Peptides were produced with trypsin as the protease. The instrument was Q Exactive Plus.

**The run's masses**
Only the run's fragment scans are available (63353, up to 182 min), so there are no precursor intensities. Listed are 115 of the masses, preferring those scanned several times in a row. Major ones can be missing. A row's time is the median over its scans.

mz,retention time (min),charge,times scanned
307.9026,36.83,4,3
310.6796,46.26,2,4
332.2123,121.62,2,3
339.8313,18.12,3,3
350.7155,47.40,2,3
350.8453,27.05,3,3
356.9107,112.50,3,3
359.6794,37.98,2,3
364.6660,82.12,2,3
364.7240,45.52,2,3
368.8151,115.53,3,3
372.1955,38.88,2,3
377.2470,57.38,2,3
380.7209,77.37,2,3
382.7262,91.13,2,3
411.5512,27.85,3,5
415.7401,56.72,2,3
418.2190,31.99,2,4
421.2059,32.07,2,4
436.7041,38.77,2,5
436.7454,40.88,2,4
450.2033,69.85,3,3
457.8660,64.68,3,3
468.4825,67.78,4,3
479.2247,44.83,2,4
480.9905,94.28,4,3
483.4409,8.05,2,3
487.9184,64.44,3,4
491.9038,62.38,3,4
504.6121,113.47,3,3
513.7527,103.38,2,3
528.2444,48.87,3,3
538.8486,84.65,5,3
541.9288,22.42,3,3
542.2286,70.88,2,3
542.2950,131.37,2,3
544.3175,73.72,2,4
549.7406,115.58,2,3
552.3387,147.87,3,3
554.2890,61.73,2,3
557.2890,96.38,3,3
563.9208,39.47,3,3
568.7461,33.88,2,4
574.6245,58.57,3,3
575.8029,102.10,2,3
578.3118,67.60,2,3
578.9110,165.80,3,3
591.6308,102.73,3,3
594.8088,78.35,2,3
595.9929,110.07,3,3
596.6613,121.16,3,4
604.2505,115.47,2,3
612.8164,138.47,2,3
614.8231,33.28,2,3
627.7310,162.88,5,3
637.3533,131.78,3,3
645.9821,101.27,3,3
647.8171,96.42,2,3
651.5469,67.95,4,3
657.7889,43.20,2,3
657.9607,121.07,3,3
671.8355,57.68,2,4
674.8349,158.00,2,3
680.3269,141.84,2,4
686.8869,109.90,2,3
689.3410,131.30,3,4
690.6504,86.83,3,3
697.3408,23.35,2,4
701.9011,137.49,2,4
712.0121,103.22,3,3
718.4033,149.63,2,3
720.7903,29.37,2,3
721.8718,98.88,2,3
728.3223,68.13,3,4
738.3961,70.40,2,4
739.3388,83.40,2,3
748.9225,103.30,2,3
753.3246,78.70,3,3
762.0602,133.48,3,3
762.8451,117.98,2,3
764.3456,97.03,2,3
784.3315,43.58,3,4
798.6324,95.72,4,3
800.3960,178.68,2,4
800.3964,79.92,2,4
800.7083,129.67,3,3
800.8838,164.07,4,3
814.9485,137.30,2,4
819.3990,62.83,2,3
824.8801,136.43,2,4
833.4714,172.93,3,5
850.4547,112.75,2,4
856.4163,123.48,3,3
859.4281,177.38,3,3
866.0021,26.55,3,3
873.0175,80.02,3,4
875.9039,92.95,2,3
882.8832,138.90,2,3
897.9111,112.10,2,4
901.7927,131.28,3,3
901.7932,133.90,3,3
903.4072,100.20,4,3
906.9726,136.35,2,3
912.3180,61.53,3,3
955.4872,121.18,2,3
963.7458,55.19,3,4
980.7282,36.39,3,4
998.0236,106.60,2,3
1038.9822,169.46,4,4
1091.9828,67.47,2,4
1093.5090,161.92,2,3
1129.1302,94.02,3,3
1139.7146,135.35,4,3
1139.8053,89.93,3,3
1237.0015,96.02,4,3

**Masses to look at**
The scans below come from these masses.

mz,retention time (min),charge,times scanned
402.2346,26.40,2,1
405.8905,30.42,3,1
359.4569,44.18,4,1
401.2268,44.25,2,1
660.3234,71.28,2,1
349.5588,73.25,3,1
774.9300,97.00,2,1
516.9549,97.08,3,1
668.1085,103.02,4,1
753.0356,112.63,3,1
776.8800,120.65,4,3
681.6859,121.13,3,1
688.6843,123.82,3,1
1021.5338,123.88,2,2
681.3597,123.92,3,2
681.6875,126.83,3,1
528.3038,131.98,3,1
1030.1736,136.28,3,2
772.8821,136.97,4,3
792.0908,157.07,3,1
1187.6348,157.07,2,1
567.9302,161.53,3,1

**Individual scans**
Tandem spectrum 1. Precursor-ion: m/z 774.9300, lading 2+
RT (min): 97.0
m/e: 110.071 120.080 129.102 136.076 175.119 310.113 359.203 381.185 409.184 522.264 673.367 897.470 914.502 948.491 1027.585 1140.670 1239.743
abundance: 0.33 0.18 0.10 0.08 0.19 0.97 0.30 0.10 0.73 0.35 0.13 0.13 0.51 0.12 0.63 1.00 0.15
Fragment annotation: 1140.670 [y(10)+] | 310.113 [b(3)+] | 409.184 [b(4)+] | 1027.585 [y(9)+] | 914.502 [y(8)+] | 522.264 [b(5)+] | 110.071 [immonium H] | 359.203 [y(3)+] | 175.119 [y(1)+] | 1239.743 [y(11)+] | 673.367 [y(6)+] | 897.470 [y(8)-NH3+] | 381.185 [a(4)+]
Ranking:
1. DGHVILQLNSIPSR: 99%

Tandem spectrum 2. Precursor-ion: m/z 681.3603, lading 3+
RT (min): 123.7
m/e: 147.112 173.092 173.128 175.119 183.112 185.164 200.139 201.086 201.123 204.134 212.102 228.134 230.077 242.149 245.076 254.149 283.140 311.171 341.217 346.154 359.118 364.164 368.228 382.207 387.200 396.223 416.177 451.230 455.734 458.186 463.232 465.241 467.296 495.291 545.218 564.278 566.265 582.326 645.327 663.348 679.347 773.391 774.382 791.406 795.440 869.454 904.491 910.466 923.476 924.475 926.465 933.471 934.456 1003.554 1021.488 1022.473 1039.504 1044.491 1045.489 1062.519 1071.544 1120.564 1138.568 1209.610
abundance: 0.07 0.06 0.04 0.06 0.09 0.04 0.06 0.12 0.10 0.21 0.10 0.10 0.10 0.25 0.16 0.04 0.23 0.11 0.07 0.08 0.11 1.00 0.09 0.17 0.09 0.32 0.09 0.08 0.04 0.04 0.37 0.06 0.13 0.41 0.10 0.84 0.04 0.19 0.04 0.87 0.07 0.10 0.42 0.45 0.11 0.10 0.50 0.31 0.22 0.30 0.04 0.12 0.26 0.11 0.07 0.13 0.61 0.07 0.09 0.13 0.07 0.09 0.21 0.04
Fragment annotation: 364.164 [y(3)+] | 663.348 [y(6)+] | 564.278 [y(5)+] | 1039.504 [b(10)+] | 904.491 [y(8)+] | 791.406 [y(7)+] | 774.382 [y(14)++] | 495.291 [b(5)+] | 463.232 [y(4)+] | 396.223 [int. PNAI] | 910.466 [b(9)+] | 242.149 [int. LQ] | 283.140 [int. PNA] | 923.476 [y(17)++] | 1138.568 [b(11)+] | 204.134 [y(2)+] | 582.326 [b(6)+] | 382.207 [b(4)+] | 245.076 [int. DE] | 467.296 [a(5)+] | 1022.473 [b(10)-NH3+] | 795.440 [b(8)+] | 1003.554 [y(9)+] | 359.118 [int. NDE] | 311.171 [b(3)+] | 773.391 [y(7)-H2O+] | 201.123 [int. IS] | 230.077 [int. ND] | 228.134 [int. QV] | 212.102 [int. PN] | 387.200 [y(7)-H2O++] | 183.112 [int. IS-H2O] | 416.177 [int. SVND] | 1120.564 [b(11)-H2O+] | 346.154 [y(3)-H2O+] | 341.217 [int. VLQ] | 1021.488 [b(10)-H2O+] | 147.112 [y(1)+] | 200.139 [int. QV-CO] | 173.128 [int. IS-CO] | 458.186 [int. VNDE]
Ranking:
1. VPNAISVNDEVLQVTVC[Carbamidomethyl]GK: 99%

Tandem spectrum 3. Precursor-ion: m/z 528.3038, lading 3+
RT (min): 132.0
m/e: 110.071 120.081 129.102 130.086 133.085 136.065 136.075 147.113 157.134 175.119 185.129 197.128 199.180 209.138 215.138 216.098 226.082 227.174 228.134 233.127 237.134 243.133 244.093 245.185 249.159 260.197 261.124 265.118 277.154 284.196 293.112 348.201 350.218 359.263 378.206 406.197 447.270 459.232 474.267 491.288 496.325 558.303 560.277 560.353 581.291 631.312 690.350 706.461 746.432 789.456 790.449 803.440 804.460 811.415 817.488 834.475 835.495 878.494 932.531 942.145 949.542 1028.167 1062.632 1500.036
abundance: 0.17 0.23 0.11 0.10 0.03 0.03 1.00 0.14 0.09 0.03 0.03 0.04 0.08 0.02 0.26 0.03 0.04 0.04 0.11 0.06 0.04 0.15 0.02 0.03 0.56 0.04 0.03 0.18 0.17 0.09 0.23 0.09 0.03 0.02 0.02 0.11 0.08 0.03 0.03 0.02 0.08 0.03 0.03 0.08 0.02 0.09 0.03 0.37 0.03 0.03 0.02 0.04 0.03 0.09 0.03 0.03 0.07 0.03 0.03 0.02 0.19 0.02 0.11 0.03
Fragment annotation: 136.075 [immonium Y] | 249.159 [a(2)+] | 706.461 [y(6)+] | 215.138 [int. EL-CO] | 293.112 [int. YE] | 949.542 [y(8)+] | 265.118 [int. YE-CO] | 110.071 [immonium H] | 277.154 [b(2)+] | 243.133 [int. EL] | 147.113 [y(1)+] | 129.102 [y(1)-H2O+] | 406.197 [b(3)+] | 1062.632 [y(9)+] | 228.134 [int. LN] | 130.086 [y(1)-NH3+] | 348.201 [int. PLH] | 199.180 [int. LL-CO] | 447.270 [int. PLHV] | 496.325 [y(4)+] | 560.353 [int. PLHVL] | 835.495 [y(7)+] | 227.174 [int. LL] | 237.134 [int. HV] | 226.082 [int. NE-H2O] | 260.197 [y(2)+] | 817.488 [y(7)-H2O+] | 350.218 [int. LHV] | 932.531 [y(8)-NH3+] | 216.098 [int. NE-CO] | 244.093 [int. NE] | 209.138 [int. HV-CO] | 378.206 [a(3)+] | 359.263 [y(3)+]
Ranking:
1. LYELLNEPLHVLK isolated at M+2: 90%

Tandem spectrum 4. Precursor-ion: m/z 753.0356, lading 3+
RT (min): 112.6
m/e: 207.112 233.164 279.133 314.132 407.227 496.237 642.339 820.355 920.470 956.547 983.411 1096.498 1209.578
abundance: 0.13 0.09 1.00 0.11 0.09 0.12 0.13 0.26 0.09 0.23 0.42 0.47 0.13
Fragment annotation: 279.133 [y(2)+] | 1096.498 [b(10)+] | 983.411 [b(9)+] | 820.355 [b(8)+] | 1209.578 [b(11)+] | 314.132 [int. PDT] | 920.470 [y(8)+] | 407.227 [y(3)+]
Ranking:
1. KGGETSEMYLIQPDTSIKPY: 90%

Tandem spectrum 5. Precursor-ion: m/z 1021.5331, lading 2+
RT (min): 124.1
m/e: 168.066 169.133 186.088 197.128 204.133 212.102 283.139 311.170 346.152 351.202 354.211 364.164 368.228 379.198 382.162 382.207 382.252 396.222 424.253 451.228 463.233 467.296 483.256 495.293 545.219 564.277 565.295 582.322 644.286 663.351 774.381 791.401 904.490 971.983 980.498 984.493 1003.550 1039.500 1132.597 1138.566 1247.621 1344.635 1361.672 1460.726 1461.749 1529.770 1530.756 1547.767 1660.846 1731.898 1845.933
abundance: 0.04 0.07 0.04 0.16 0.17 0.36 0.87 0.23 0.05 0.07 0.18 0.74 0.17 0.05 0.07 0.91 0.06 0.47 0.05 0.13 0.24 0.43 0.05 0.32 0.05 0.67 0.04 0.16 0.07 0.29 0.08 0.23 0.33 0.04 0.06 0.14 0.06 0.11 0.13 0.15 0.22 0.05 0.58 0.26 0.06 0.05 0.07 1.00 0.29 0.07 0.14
Same neutral mass as scan 2, at another charge and at about the same time. Shared peaks include that scan's y(3)+, y(4)+, y(5)+, y(6)+, y(7)+, y(8)+, y(9)+ and y(14)++.
Fragment annotation: 1547.767 [y(14)+] | 382.207 [b(4)+] | 283.139 [int. PNA] | 364.164 [y(3)+] | 564.277 [y(5)+] | 1361.672 [y(12)+] | 396.222 [int. PNAI] | 467.296 [a(5)+] | 212.102 [int. PN] | 904.490 [y(8)+] | 495.293 [b(5)+] | 1660.846 [y(15)+] | 663.351 [y(6)+] | 1460.726 [y(13)+] | 463.233 [y(4)+] | 311.170 [b(3)+] | 791.401 [y(7)+] | 1247.621 [y(11)+] | 354.211 [a(4)+] | 204.133 [y(2)+] | 197.128 [b(2)+] | 582.322 [b(6)+] | 1138.566 [b(11)+] | 1845.933 [y(17)+] | 1132.597 [y(10)+] | 1039.500 [b(10)+] | 774.381 [y(14)++] | 1731.898 [y(16)+] | 1530.756 [y(14)-NH3+] | 169.133 [a(2)+] | 1003.550 [y(9)+] | 1461.749 [b(14)-NH3+] | 1529.770 [y(14)-H2O+] | 1344.635 [y(12)-NH3+] | 483.256 [int. PNAIS] | 346.152 [y(3)-H2O+] | 971.983 [y(18)++] | 565.295 [b(6)-NH3+] | 186.088 [int. NA]
Ranking:
1. VPNAISVNDEVLQVTVC[Carbamidomethyl]GK: 99%

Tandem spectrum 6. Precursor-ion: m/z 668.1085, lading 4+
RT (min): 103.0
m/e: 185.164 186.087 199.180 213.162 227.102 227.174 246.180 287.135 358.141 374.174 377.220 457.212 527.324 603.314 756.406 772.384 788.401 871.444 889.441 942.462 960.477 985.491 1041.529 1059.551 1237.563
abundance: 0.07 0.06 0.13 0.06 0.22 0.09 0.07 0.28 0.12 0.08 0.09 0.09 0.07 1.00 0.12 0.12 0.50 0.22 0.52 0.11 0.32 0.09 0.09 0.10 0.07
Fragment annotation: 603.314 [y(5)+] | 889.441 [y(8)+] | 788.401 [y(7)+] | 960.477 [y(9)+] | 287.135 [b(3)+] | 227.102 [int. PE] | 871.444 [b(8)+] | 199.180 [int. IL-CO] | 756.406 [b(14)++] | 358.141 [int. PEM] | 772.384 [b(7)+] | 942.462 [y(9)-H2O+] | 1059.551 [y(10)+] | 1041.529 [y(10)-H2O+] | 377.220 [y(3)+] | 227.174 [int. IL] | 457.212 [int. PEMV] | 985.491 [b(9)+] | 246.180 [y(2)+] | 186.087 [int. AN]
Ranking:
1. TANLDKEVNKGDILVVATGQPEMVK: 99%

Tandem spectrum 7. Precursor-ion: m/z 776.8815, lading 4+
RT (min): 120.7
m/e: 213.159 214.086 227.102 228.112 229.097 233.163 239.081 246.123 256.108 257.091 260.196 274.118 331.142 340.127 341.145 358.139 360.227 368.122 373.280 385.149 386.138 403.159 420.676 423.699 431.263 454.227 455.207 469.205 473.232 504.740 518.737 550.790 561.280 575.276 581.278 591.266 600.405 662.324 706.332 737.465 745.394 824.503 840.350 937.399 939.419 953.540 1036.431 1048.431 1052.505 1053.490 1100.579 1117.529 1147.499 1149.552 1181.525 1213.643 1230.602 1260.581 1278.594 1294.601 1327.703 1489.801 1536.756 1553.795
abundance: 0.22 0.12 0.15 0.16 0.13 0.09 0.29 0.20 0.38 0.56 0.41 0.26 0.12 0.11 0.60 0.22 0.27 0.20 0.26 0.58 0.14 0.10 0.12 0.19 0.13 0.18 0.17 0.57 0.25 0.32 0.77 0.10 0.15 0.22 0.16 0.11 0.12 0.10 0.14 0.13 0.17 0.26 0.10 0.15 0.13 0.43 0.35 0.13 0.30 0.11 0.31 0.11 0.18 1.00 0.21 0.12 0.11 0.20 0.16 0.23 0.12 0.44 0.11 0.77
Fragment annotation: 1553.795 [y(13)+] | 341.145 [int. PEN] | 385.149 [b(3)-H2O+] | 1489.801 [y(13)-CH4SO+] | 953.540 [y(8)+] | 260.196 [y(2)+] | 256.108 [b(2)-H2O+] | 1100.579 [y(9)+] | 274.118 [b(2)+] | 373.280 [y(3)+] | 824.503 [y(7)+] | 246.123 [a(2)+] | 454.227 [int. IPEN] | 706.332 [int. PPTC[Carbamidomethyl]LH] | 737.465 [y(6)+] | 331.142 [int. AC[Carbamidomethyl]V] | 1327.703 [y(11)+] | 600.405 [y(5)+] | 1536.756 [y(13)-NH3+] | 403.159 [b(3)+] | 550.790 [y(9)++]
Ranking:
1. WSEPPTC[Carbamidomethyl]LHAC[Carbamidomethyl]VIPENIM[Oxidation]ESHNIILK: 90%

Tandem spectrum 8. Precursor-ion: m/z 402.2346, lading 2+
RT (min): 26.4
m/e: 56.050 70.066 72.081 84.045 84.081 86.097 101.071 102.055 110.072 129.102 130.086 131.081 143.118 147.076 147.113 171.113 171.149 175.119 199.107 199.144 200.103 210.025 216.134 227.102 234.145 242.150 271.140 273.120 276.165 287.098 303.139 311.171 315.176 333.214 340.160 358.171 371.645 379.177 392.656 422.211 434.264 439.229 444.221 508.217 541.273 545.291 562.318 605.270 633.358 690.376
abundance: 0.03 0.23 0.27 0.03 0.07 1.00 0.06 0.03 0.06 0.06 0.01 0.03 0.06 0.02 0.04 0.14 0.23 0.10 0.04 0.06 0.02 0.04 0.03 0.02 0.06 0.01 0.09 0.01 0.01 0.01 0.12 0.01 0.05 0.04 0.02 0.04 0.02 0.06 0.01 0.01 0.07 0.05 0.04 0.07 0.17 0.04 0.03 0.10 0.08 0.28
Fragment annotation: 86.097 [immonium L/I] | 690.376 [y(7)+] | 72.081 [immonium V] | 171.113 [b(2)+] | 633.358 [y(6)+] | 434.264 [y(4)+] | 84.081 [immonium K-NH3] | 234.145 [y(2)+] | 101.071 [immonium Q] | 129.102 [y(1)-H2O+] | 143.118 [a(2)+] | 358.171 [int. GAQT] | 545.291 [y(5)-NH3+] | 333.214 [y(3)+] | 147.113 [y(1)+] | 562.318 [y(5)+] | 84.045 [immonium Q-NH3] | 216.134 [y(2)-H2O+] | 200.103 [int. AQ] | 242.150 [b(3)+] | 130.086 [y(1)-NH3+]
Ranking:
1. LGAQTVSK: 99%

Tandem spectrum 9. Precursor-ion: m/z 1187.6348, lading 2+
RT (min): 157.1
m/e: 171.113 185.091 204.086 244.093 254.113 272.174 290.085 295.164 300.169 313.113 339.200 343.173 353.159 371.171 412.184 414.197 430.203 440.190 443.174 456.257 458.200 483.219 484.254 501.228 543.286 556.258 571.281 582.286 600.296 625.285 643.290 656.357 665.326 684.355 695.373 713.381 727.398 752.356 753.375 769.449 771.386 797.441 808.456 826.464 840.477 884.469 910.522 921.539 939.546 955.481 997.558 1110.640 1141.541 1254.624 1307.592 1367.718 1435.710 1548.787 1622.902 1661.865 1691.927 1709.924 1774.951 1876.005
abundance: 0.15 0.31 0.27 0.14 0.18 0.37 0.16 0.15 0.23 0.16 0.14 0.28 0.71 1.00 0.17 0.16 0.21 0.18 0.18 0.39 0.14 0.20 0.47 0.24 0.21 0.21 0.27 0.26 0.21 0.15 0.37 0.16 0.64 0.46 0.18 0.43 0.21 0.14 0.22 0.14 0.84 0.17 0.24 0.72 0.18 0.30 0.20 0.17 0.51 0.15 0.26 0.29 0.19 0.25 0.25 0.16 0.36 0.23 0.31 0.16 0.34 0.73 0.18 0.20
Fragment annotation: 371.171 [int. PSW] | 1709.924 [b(16)+] | 826.464 [b(8)+] | 353.159 [int. PSW-H2O] | 665.326 [y(5)+] | 939.546 [b(9)+] | 484.254 [int. PSWI] | 713.381 [b(7)+] | 643.290 [int. PESELS] | 1435.710 [y(12)+] | 1691.927 [b(16)-H2O+] | 1622.902 [b(15)+] | 582.286 [b(6)-H2O+] | 808.456 [b(8)-H2O+] | 501.228 [b(5)+] | 1548.787 [y(13)+] | 556.258 [int. PESEL] | 600.296 [b(6)+] | 1876.005 [b(18)-H2O+] | 483.219 [b(5)-H2O+] | 1774.951 [y(15)+] | 695.373 [b(7)-H2O+] | 443.174 [int. PESE] | 921.539 [b(9)-H2O+] | 1661.865 [y(14)+] | 414.197 [b(4)+] | 171.113 [b(2)+] | 295.164 [y(2)+] | 752.356 [y(6)+] | 458.200 [int. SPSW]
Ranking:
1. AVDQSVLLLKPESELSPSWIY: 99%

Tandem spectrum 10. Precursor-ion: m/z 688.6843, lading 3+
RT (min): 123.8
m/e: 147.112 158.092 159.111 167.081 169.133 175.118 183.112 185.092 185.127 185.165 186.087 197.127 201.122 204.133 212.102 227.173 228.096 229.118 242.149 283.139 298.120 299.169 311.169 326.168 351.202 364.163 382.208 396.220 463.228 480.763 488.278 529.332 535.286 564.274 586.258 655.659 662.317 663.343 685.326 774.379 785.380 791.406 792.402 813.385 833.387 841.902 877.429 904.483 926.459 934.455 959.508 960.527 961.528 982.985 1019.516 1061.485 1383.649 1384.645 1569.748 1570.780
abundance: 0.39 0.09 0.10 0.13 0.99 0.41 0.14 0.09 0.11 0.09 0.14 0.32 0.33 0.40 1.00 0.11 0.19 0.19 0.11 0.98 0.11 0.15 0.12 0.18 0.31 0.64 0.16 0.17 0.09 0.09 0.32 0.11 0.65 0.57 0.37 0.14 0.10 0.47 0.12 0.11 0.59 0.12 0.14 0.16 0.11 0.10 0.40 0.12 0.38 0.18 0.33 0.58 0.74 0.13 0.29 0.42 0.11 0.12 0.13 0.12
Against scan 2, the neutral mass is about 21.97 Da heavier. The peaks in common include scan 2's y(1)+, y(2)+, y(3)+, y(4)+, y(5)+, y(6)+, y(7)+ and y(8)+. Shifted by that mass, divided by the ion's charge: that scan's b(10)+ to 1061.485, y(14)++ to 785.380, y(17)++ to 934.455.
Fragment annotation: 169.133 [a(2)+] | 283.139 [int. PNA] | 364.163 [y(3)+] | 785.380 [y(14)++] | 564.274 [y(5)+] | 663.343 [y(6)+] | 1061.485 [b(10)+] | 204.133 [y(2)+] | 877.429 [y(16)++] | 147.112 [y(1)+] | 197.127 [b(2)+] | 934.455 [y(17)++] | 396.220 [int. PNAI] | 382.208 [b(4)+] | 299.169 [int. NAI] | 655.659 [y(18)+++] | 982.985 [y(18)++] | 1569.748 [y(14)+] | 904.483 [y(8)+] | 311.169 [b(3)+] | 791.406 [y(7)+] | 1384.645 [b(13)-NH3+] | 1383.649 [y(12)+] | 774.379 [y(7)-NH3+] | 841.902 [y(15)++] | 463.228 [y(4)+]
Ranking:
1. VPNAISVNDEVLQVTVC[Carbamidomethyl]GK + a sodium ion in place of a proton (+21.982 Da) (site open): 90%

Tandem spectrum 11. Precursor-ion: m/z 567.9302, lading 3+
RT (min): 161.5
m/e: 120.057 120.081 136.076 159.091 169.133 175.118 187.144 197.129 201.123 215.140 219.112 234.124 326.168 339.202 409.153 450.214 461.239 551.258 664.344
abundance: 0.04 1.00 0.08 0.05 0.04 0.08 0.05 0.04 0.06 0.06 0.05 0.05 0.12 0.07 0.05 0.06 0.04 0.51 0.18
Fragment annotation: 120.081 [immonium F] | 551.258 [y(5)+] | 664.344 [y(6)+] | 175.118 [y(1)+] | 136.076 [immonium Y] | 215.140 [int. IT] | 450.214 [y(4)+] | 187.144 [int. IT-CO] | 409.153 [b(3)+] | 197.129 [int. IT-H2O]
Ranking:
1. MYNFFSTFITSGMR: 90%

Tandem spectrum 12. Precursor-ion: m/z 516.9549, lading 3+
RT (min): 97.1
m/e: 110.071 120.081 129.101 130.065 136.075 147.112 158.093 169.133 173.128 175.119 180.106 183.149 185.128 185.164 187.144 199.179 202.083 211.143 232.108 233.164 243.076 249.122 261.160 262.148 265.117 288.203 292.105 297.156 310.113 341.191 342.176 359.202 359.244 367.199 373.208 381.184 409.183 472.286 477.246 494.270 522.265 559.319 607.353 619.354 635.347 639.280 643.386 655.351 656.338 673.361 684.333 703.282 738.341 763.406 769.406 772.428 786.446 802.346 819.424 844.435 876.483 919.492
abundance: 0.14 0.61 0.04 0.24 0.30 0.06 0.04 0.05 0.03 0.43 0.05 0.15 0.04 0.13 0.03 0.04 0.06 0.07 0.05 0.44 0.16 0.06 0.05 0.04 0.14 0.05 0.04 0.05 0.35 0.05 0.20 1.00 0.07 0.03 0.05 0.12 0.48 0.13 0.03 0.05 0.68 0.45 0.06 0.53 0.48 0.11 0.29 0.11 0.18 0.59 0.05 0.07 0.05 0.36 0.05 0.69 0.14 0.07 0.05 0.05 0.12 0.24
The same neutral mass as scan 1, at another charge and at about the same time. The peaks in common include scan 1's b(3)+, b(4)+, b(5)+, y(1)+, y(3)+ and y(6)+.
Fragment annotation: 359.202 [y(3)+] | 522.265 [b(5)+] | 673.361 [y(6)+] | 409.183 [b(4)+] | 635.347 [b(6)+] | 559.319 [y(5)+] | 175.119 [y(1)+] | 763.406 [b(7)+] | 310.113 [b(3)+] | 342.176 [y(3)-NH3+] | 656.338 [y(6)-NH3+] | 183.149 [int. IP-CO] | 110.071 [immonium H] | 786.446 [y(7)+] | 472.286 [y(4)+] | 876.483 [b(8)+] | 381.184 [a(4)+] | 655.351 [y(6)-H2O+] | 211.143 [int. IP] | 202.083 [int. NS] | 607.353 [a(6)+] | 341.191 [y(3)-H2O+] | 180.106 [y(3)++] | 494.270 [a(5)+] | 158.093 [y(1)-NH3+] | 292.105 [b(3)-H2O+] | 262.148 [y(2)+]
Ranking:
1. DGHVILQLNSIPSR: 99%

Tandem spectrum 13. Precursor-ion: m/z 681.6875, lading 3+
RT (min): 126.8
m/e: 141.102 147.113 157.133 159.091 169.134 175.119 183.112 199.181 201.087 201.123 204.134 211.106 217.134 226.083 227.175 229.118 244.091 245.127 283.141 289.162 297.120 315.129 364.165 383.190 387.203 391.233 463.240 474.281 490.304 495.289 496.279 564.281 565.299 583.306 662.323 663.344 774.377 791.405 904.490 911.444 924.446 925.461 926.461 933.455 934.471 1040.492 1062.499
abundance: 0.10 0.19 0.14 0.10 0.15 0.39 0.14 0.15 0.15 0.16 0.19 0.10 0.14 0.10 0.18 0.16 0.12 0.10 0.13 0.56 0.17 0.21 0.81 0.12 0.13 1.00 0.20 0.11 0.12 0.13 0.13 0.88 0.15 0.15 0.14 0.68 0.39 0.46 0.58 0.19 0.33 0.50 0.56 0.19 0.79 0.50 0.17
Compared with scan 2, the neutral mass is about 0.98 Da heavier. The peaks in common include scan 2's y(1)+, y(2)+, y(3)+, y(5)+, y(6)+, y(7)+, y(8)+ and y(14)++. Moved by the same mass: scan 2's b(4)+ to 383.190, b(5)+ to 496.279, b(6)+ to 583.306, b(9)+ to 911.444, b(10)+ to 1040.492.
Fragment annotation: 564.281 [y(5)+] | 364.165 [y(3)+] | 663.344 [y(6)+] | 904.490 [y(8)+] | 1040.492 [b(10)+] | 791.405 [y(7)+] | 774.377 [y(14)++] | 147.113 [y(1)+] | 204.134 [y(2)+] | 911.444 [b(9)+] | 201.123 [int. IS] | 229.118 [int. EV] | 169.134 [a(2)+] | 565.299 [b(6)-H2O+] | 583.306 [b(6)+] | 183.112 [int. IS-H2O] | 387.203 [y(7)-H2O++] | 496.279 [b(5)+] | 383.190 [b(4)+] | 211.106 [int. EV-H2O]
Ranking:
1. VPN[Deamidated]AISVNDEVLQVTVC[Carbamidomethyl]GK: 90%

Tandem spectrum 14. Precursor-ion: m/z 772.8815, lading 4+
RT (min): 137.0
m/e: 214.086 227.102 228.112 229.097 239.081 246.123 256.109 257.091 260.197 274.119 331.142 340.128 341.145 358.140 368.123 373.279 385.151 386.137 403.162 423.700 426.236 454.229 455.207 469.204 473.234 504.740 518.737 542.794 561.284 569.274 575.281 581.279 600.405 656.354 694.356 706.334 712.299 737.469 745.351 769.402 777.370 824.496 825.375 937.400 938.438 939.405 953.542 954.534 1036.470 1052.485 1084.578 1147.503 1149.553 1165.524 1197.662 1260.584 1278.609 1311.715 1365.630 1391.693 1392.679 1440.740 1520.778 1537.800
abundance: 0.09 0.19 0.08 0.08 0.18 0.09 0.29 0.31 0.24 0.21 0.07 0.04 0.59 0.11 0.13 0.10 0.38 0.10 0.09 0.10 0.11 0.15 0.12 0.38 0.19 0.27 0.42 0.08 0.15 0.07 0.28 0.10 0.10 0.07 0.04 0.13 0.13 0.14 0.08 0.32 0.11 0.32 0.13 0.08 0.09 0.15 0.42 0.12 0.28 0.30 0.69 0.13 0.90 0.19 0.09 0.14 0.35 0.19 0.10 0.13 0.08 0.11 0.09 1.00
Relative to scan 7, this peptide measures about 16.00 Da lighter. Shared peaks include that scan's b(2)+, b(3)+, y(2)+, y(3)+, y(5)+, y(6)+, y(7)+ and y(8)+. Moved by the same mass, divided by the ion's charge: scan 7's y(9)+ to 1084.578, y(9)++ to 542.794, y(11)+ to 1311.715, y(13)+ to 1537.800.
Fragment annotation: 1537.800 [y(13)+] | 1084.578 [y(9)+] | 341.145 [int. PEN] | 953.542 [y(8)+] | 385.151 [b(3)-H2O+] | 769.402 [y(13)++] | 824.496 [y(7)+] | 256.109 [b(2)-H2O+] | 260.197 [y(2)+] | 274.119 [b(2)+] | 1311.715 [y(11)+] | 454.229 [int. IPEN] | 737.469 [y(6)+] | 706.334 [int. PPTC[Carbamidomethyl]LH] | 1440.740 [y(12)+] | 600.405 [y(5)+] | 373.279 [y(3)+] | 1520.778 [y(13)-NH3+] | 1197.662 [y(10)+] | 246.123 [a(2)+] | 403.162 [b(3)+] | 542.794 [y(9)++] | 569.274 [int. PPTC[Carbamidomethyl]L] | 331.142 [int. AC[Carbamidomethyl]V] | 656.354 [y(11)++]
Ranking:
1. WSEPPTC[Carbamidomethyl]LHAC[Carbamidomethyl]VIPENIMESHNIILK: 99%

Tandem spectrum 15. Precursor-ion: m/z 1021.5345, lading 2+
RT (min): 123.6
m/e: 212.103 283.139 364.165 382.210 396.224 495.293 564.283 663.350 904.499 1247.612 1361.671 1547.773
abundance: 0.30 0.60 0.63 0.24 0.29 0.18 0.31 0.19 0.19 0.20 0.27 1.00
Same precursor as scan 5. The peaks in common include that scan's b(5)+, y(3)+, y(5)+, y(6)+, y(8)+, y(11)+, y(12)+ and y(14)+.
Fragment annotation: 1547.773 [y(14)+] | 364.165 [y(3)+] | 283.139 [int. PNA] | 564.283 [y(5)+] | 212.103 [int. PN] | 396.224 [int. PNAI] | 1361.671 [y(12)+] | 382.210 [b(4)+] | 1247.612 [y(11)+] | 904.499 [y(8)+] | 663.350 [y(6)+] | 495.293 [b(5)+]
Ranking:
1. VPNAISVNDEVLQVTVC[Carbamidomethyl]GK: 90%

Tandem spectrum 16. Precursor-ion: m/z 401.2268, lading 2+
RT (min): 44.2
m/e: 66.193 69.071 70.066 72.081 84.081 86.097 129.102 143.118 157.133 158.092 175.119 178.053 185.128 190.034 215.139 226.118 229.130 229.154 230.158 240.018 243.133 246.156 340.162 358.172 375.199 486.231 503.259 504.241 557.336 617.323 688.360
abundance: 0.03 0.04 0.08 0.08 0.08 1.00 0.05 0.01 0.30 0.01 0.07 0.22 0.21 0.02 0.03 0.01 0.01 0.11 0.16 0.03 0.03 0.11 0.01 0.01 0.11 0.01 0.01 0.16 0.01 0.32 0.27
Fragment annotation: 86.097 [immonium L/I] | 617.323 [y(5)+] | 157.133 [a(2)+] | 185.128 [b(2)+] | 504.241 [y(4)+] | 246.156 [y(2)+] | 375.199 [y(3)+] | 175.119 [y(1)+] | 215.139 [int. IE-CO] | 243.133 [int. IE] | 486.231 [y(4)-H2O+] | 158.092 [y(1)-NH3+] | 229.130 [y(2)-NH3+] | 358.172 [y(3)-NH3+]
Ranking:
1. AIIEEAR: 50%
2. ALLEEAR: 50%
These differ only by I and L, which have the same mass.

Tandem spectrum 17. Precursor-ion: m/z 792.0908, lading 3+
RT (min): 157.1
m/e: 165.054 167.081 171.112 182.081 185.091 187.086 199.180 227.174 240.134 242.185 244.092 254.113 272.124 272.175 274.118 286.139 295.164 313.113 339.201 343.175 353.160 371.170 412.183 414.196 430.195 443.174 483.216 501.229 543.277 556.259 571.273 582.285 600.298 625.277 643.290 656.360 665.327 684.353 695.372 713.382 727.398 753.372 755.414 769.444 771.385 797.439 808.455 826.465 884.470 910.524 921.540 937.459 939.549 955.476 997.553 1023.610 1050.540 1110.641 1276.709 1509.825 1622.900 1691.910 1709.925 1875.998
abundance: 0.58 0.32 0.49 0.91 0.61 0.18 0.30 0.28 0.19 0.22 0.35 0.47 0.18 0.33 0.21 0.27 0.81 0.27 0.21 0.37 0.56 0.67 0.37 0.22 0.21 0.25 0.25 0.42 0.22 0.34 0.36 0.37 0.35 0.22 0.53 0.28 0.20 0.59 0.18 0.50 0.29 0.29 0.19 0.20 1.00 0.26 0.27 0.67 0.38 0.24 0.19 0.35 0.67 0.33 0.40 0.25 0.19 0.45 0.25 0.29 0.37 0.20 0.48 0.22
Same neutral mass as scan 9, in a different charge state and at about the same time. Shared peaks include scan 9's b(6)+, b(7)+, b(8)+, b(9)+, b(15)+, b(16)+, y(2)+ and y(5)+.
Fragment annotation: 182.081 [y(1)+] | 295.164 [y(2)+] | 371.170 [int. PSW] | 939.549 [b(9)+] | 826.465 [b(8)+] | 353.160 [int. PSW-H2O] | 643.290 [int. PESELS] | 713.382 [b(7)+] | 171.112 [b(2)+] | 1709.925 [b(16)+] | 254.113 [int. SPS-H2O] | 501.229 [b(5)+] | 1622.900 [b(15)+] | 582.285 [b(6)-H2O+] | 600.298 [b(6)+] | 556.259 [int. PESEL] | 1509.825 [b(14)+] | 286.139 [b(3)+] | 808.455 [b(8)-H2O+] | 483.216 [b(5)-H2O+] | 443.174 [int. PESE] | 1276.709 [b(12)-NH3+] | 414.196 [b(4)+] | 1875.998 [b(18)-H2O+] | 430.195 [int. VDQS] | 665.327 [y(5)+] | 1691.910 [b(16)-H2O+] | 755.414 [b(14)++] | 921.540 [b(9)-H2O+] | 272.124 [int. SPS] | 695.372 [b(7)-H2O+]
Ranking:
1. AVDQSVLLLKPESELSPSWIY: 99%

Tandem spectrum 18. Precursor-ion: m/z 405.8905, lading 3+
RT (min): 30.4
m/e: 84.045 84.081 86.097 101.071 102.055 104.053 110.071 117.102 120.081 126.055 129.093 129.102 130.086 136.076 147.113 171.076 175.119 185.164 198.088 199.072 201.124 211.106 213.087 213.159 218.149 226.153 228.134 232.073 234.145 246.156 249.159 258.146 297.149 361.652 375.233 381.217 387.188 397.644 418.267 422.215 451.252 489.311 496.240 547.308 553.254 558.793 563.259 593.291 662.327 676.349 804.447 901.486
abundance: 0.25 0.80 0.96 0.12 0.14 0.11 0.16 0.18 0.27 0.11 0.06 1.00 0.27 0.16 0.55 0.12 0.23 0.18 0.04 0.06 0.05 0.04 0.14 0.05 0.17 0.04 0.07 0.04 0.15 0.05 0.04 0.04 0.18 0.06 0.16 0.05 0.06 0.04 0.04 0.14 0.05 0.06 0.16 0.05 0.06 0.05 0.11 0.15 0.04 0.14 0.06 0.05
Fragment annotation: 129.102 [y(1)-H2O+] | 86.097 [immonium L/I] | 84.081 [immonium K-NH3] | 147.113 [y(1)+] | 130.086 [y(1)-NH3+] | 84.045 [immonium E-H2O] | 218.149 [y(2)+] | 676.349 [y(6)+] | 102.055 [immonium E] | 101.071 [immonium Q] | 228.134 [b(2)+] | 804.447 [y(7)+] | 387.188 [int. KEE] | 901.486 [y(8)+] | 201.124 [y(2)-NH3+] | 451.252 [y(8)++] | 558.793 [y(10)++] | 547.308 [y(5)+] | 418.267 [y(4)+] | 211.106 [b(2)-NH3+]
Ranking:
1. VQSPKEESIAK: 99%

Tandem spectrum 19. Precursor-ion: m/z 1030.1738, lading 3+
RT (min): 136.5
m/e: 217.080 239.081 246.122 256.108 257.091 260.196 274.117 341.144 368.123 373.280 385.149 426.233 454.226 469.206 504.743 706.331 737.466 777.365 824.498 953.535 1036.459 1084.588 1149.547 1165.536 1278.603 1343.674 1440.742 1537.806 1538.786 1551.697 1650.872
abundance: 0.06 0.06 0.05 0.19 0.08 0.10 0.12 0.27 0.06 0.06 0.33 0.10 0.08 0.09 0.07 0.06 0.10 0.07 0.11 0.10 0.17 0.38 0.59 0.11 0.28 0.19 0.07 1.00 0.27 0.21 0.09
Same neutral mass as scan 14, in a different charge state and at about the same time. Shared peaks include that scan's y(2)+, y(3)+, y(6)+, y(7)+, y(8)+, y(9)+, y(12)+ and y(13)+.
Fragment annotation: 1537.806 [y(13)+] | 1084.588 [y(9)+] | 385.149 [b(3)-H2O+] | 341.144 [int. PEN] | 1551.697 [b(13)+] | 1343.674 [y(23)++] | 256.108 [b(2)-H2O+] | 274.117 [b(2)+] | 824.498 [y(7)+] | 737.466 [y(6)+] | 260.196 [y(2)+] | 953.535 [y(8)+] | 1650.872 [y(14)+] | 454.226 [int. IPEN] | 1440.742 [y(12)+] | 217.080 [int. SE] | 706.331 [int. PPTC[Carbamidomethyl]LH] | 373.280 [y(3)+] | 246.122 [a(2)+]
Ranking:
1. WSEPPTC[Carbamidomethyl]LHAC[Carbamidomethyl]VIPENIMESHNIILK: 90%

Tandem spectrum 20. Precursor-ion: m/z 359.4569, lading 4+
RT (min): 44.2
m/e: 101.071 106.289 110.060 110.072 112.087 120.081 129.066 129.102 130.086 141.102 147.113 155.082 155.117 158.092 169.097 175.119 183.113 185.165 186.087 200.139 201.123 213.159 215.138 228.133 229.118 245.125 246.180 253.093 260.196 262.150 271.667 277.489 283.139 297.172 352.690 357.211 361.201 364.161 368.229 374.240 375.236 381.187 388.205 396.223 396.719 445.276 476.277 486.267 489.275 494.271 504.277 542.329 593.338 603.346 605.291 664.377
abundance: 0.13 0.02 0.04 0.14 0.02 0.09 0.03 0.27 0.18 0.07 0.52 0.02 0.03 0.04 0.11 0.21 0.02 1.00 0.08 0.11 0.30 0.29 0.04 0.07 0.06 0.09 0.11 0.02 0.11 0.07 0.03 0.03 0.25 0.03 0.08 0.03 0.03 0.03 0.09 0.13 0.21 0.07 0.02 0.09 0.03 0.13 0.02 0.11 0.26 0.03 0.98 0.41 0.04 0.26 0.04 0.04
Fragment annotation: 147.113 [y(1)+] | 542.329 [y(5)+] | 129.102 [y(1)-H2O+] | 283.139 [int. PAN] | 130.086 [y(1)-NH3+] | 110.072 [immonium H] | 445.276 [y(4)+] | 374.240 [y(3)+] | 101.071 [immonium Q] | 260.196 [y(2)+] | 396.223 [int. PANL] | 352.690 [b(6)-NH3++] | 381.187 [b(3)+] | 593.338 [b(5)+] | 361.201 [b(6)++] | 297.172 [b(5)++] | 396.719 [b(7)++] | 494.271 [b(4)+] | 271.667 [y(5)++] | 364.161 [b(3)-NH3+] | 357.211 [y(3)-NH3+] | 388.205 [b(7)-NH3++]
Ranking:
1. KDHLVQATPANLK: 99%

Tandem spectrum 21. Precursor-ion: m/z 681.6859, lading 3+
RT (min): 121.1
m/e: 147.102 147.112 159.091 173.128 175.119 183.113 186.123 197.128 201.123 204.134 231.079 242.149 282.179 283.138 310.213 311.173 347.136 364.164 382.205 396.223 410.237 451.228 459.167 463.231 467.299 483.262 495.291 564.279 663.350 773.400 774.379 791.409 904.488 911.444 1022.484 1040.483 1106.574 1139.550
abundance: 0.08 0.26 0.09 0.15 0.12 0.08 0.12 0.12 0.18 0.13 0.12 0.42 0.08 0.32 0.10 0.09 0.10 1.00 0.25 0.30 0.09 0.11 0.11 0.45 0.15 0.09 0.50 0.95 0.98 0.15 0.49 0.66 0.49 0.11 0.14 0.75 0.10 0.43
Same precursor as scan 13, but 6 min earlier. A modification may sit on another residue here, which would move the fragments between the two sites. Shared peaks include that scan's b(10)+, y(1)+, y(2)+, y(3)+, y(5)+, y(6)+, y(7)+ and y(8)+.
Fragment annotation: 364.164 [y(3)+] | 663.350 [y(6)+] | 564.279 [y(5)+] | 1040.483 [b(10)+] | 791.409 [y(7)+] | 495.291 [b(5)+] | 904.488 [y(8)+] | 774.379 [y(7)-NH3+] | 463.231 [y(4)+] | 1139.550 [b(11)+] | 242.149 [int. LQ] | 283.138 [int. PNA] | 396.223 [int. PNAI] | 147.112 [y(1)+] | 382.205 [b(4)+] | 201.123 [int. IS] | 773.400 [y(7)-H2O+] | 173.128 [int. IS-CO] | 467.299 [a(5)+] | 1022.484 [b(10)-H2O+] | 204.134 [y(2)+] | 197.128 [b(2)+] | 186.123 [y(2)-H2O+] | 911.444 [b(9)+] | 347.136 [y(3)-NH3+] | 311.173 [b(3)+] | 183.113 [int. IS-H2O]
Ranking:
1. VPNAISVN[Deamidated]DEVLQVTVC[Carbamidomethyl]GK: 90%

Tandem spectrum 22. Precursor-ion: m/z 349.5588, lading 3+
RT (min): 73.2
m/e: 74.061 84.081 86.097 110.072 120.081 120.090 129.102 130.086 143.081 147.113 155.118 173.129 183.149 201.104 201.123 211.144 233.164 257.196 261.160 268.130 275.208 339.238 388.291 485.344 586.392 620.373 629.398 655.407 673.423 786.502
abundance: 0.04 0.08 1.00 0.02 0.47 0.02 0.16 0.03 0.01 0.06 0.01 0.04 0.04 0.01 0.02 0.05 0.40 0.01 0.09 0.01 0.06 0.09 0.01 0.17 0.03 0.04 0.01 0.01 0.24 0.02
Fragment annotation: 86.097 [immonium L/I] | 120.081 [immonium F] | 233.164 [a(2)+] | 673.423 [y(6)+] | 485.344 [y(4)+] | 129.102 [y(1)-H2O+] | 261.160 [b(2)+] | 339.238 [int. PLK] | 84.081 [immonium K-NH3] | 147.113 [y(1)+] | 275.208 [y(2)+] | 211.144 [int. PL] | 183.149 [int. PL-CO] | 74.061 [y(1)++] | 173.129 [int. IS-CO] | 586.392 [y(5)+] | 130.086 [y(1)-NH3+] | 201.123 [int. IS] | 786.502 [y(7)+] | 388.291 [y(3)+] | 257.196 [y(2)-H2O+] | 655.407 [y(6)-H2O+]
Ranking:
1. IFISTPLKK: 99%

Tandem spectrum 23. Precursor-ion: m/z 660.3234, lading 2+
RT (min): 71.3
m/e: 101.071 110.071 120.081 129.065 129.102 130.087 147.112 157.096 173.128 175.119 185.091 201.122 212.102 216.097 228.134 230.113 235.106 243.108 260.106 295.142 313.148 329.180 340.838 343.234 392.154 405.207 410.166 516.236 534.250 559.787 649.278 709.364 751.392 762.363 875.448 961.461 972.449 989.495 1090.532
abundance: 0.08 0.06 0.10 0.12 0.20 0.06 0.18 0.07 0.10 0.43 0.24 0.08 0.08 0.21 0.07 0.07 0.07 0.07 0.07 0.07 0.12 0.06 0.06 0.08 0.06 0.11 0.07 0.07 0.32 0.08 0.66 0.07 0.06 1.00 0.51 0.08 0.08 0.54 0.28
Fragment annotation: 762.363 [y(6)+] | 649.278 [y(5)+] | 989.495 [y(8)+] | 875.448 [y(7)+] | 175.119 [y(1)+] | 534.250 [y(4)+] | 1090.532 [y(9)+] | 216.097 [int. TN] | 129.065 [b(2)+] | 313.148 [b(4)-H2O+] | 405.207 [y(3)+] | 972.449 [y(8)-NH3+] | 101.071 [a(2)+] | 212.102 [b(3)-H2O+] | 516.236 [y(4)-H2O+] | 228.134 [int. NL] | 230.113 [b(3)+] | 329.180 [int. TNL]
Ranking:
1. GATTNLLDETER: 99%

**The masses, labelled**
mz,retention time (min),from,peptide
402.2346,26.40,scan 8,LGAQTVSK
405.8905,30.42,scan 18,VQSPKEESIAK
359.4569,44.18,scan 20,KDHLVQATPANLK
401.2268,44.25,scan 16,AIIEEAR (I or L uncertain)
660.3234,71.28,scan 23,GATTNLLDETER
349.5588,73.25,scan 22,IFISTPLKK
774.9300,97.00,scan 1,DGHVILQLNSIPSR
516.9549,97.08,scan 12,DGHVILQLNSIPSR
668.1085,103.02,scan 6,TANLDKEVNKGDILVVATGQPEMVK
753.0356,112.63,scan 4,KGGETSEMYLIQPDTSIKPY
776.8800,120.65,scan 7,WSEPPTC[Carbamidomethyl]LHAC[Carbamidomethyl]VIPENIM[Oxidation]ESHNIILK
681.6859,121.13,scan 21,VPNAISVN[Deamidated]DEVLQVTVC[Carbamidomethyl]GK
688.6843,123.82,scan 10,VPNAISVNDEVLQVTVC[Carbamidomethyl]GK + a sodium ion in place of a proton (+21.982 Da) (site open)
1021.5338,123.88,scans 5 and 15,VPNAISVNDEVLQVTVC[Carbamidomethyl]GK
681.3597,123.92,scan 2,VPNAISVNDEVLQVTVC[Carbamidomethyl]GK
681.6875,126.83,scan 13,VPN[Deamidated]AISVNDEVLQVTVC[Carbamidomethyl]GK
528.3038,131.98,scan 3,LYELLNEPLHVLK isolated at M+2
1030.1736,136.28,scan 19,WSEPPTC[Carbamidomethyl]LHAC[Carbamidomethyl]VIPENIMESHNIILK
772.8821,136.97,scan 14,WSEPPTC[Carbamidomethyl]LHAC[Carbamidomethyl]VIPENIMESHNIILK
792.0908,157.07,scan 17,AVDQSVLLLKPESELSPSWIY
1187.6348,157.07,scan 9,AVDQSVLLLKPESELSPSWIY
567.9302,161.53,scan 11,MYNFFSTFITSGMR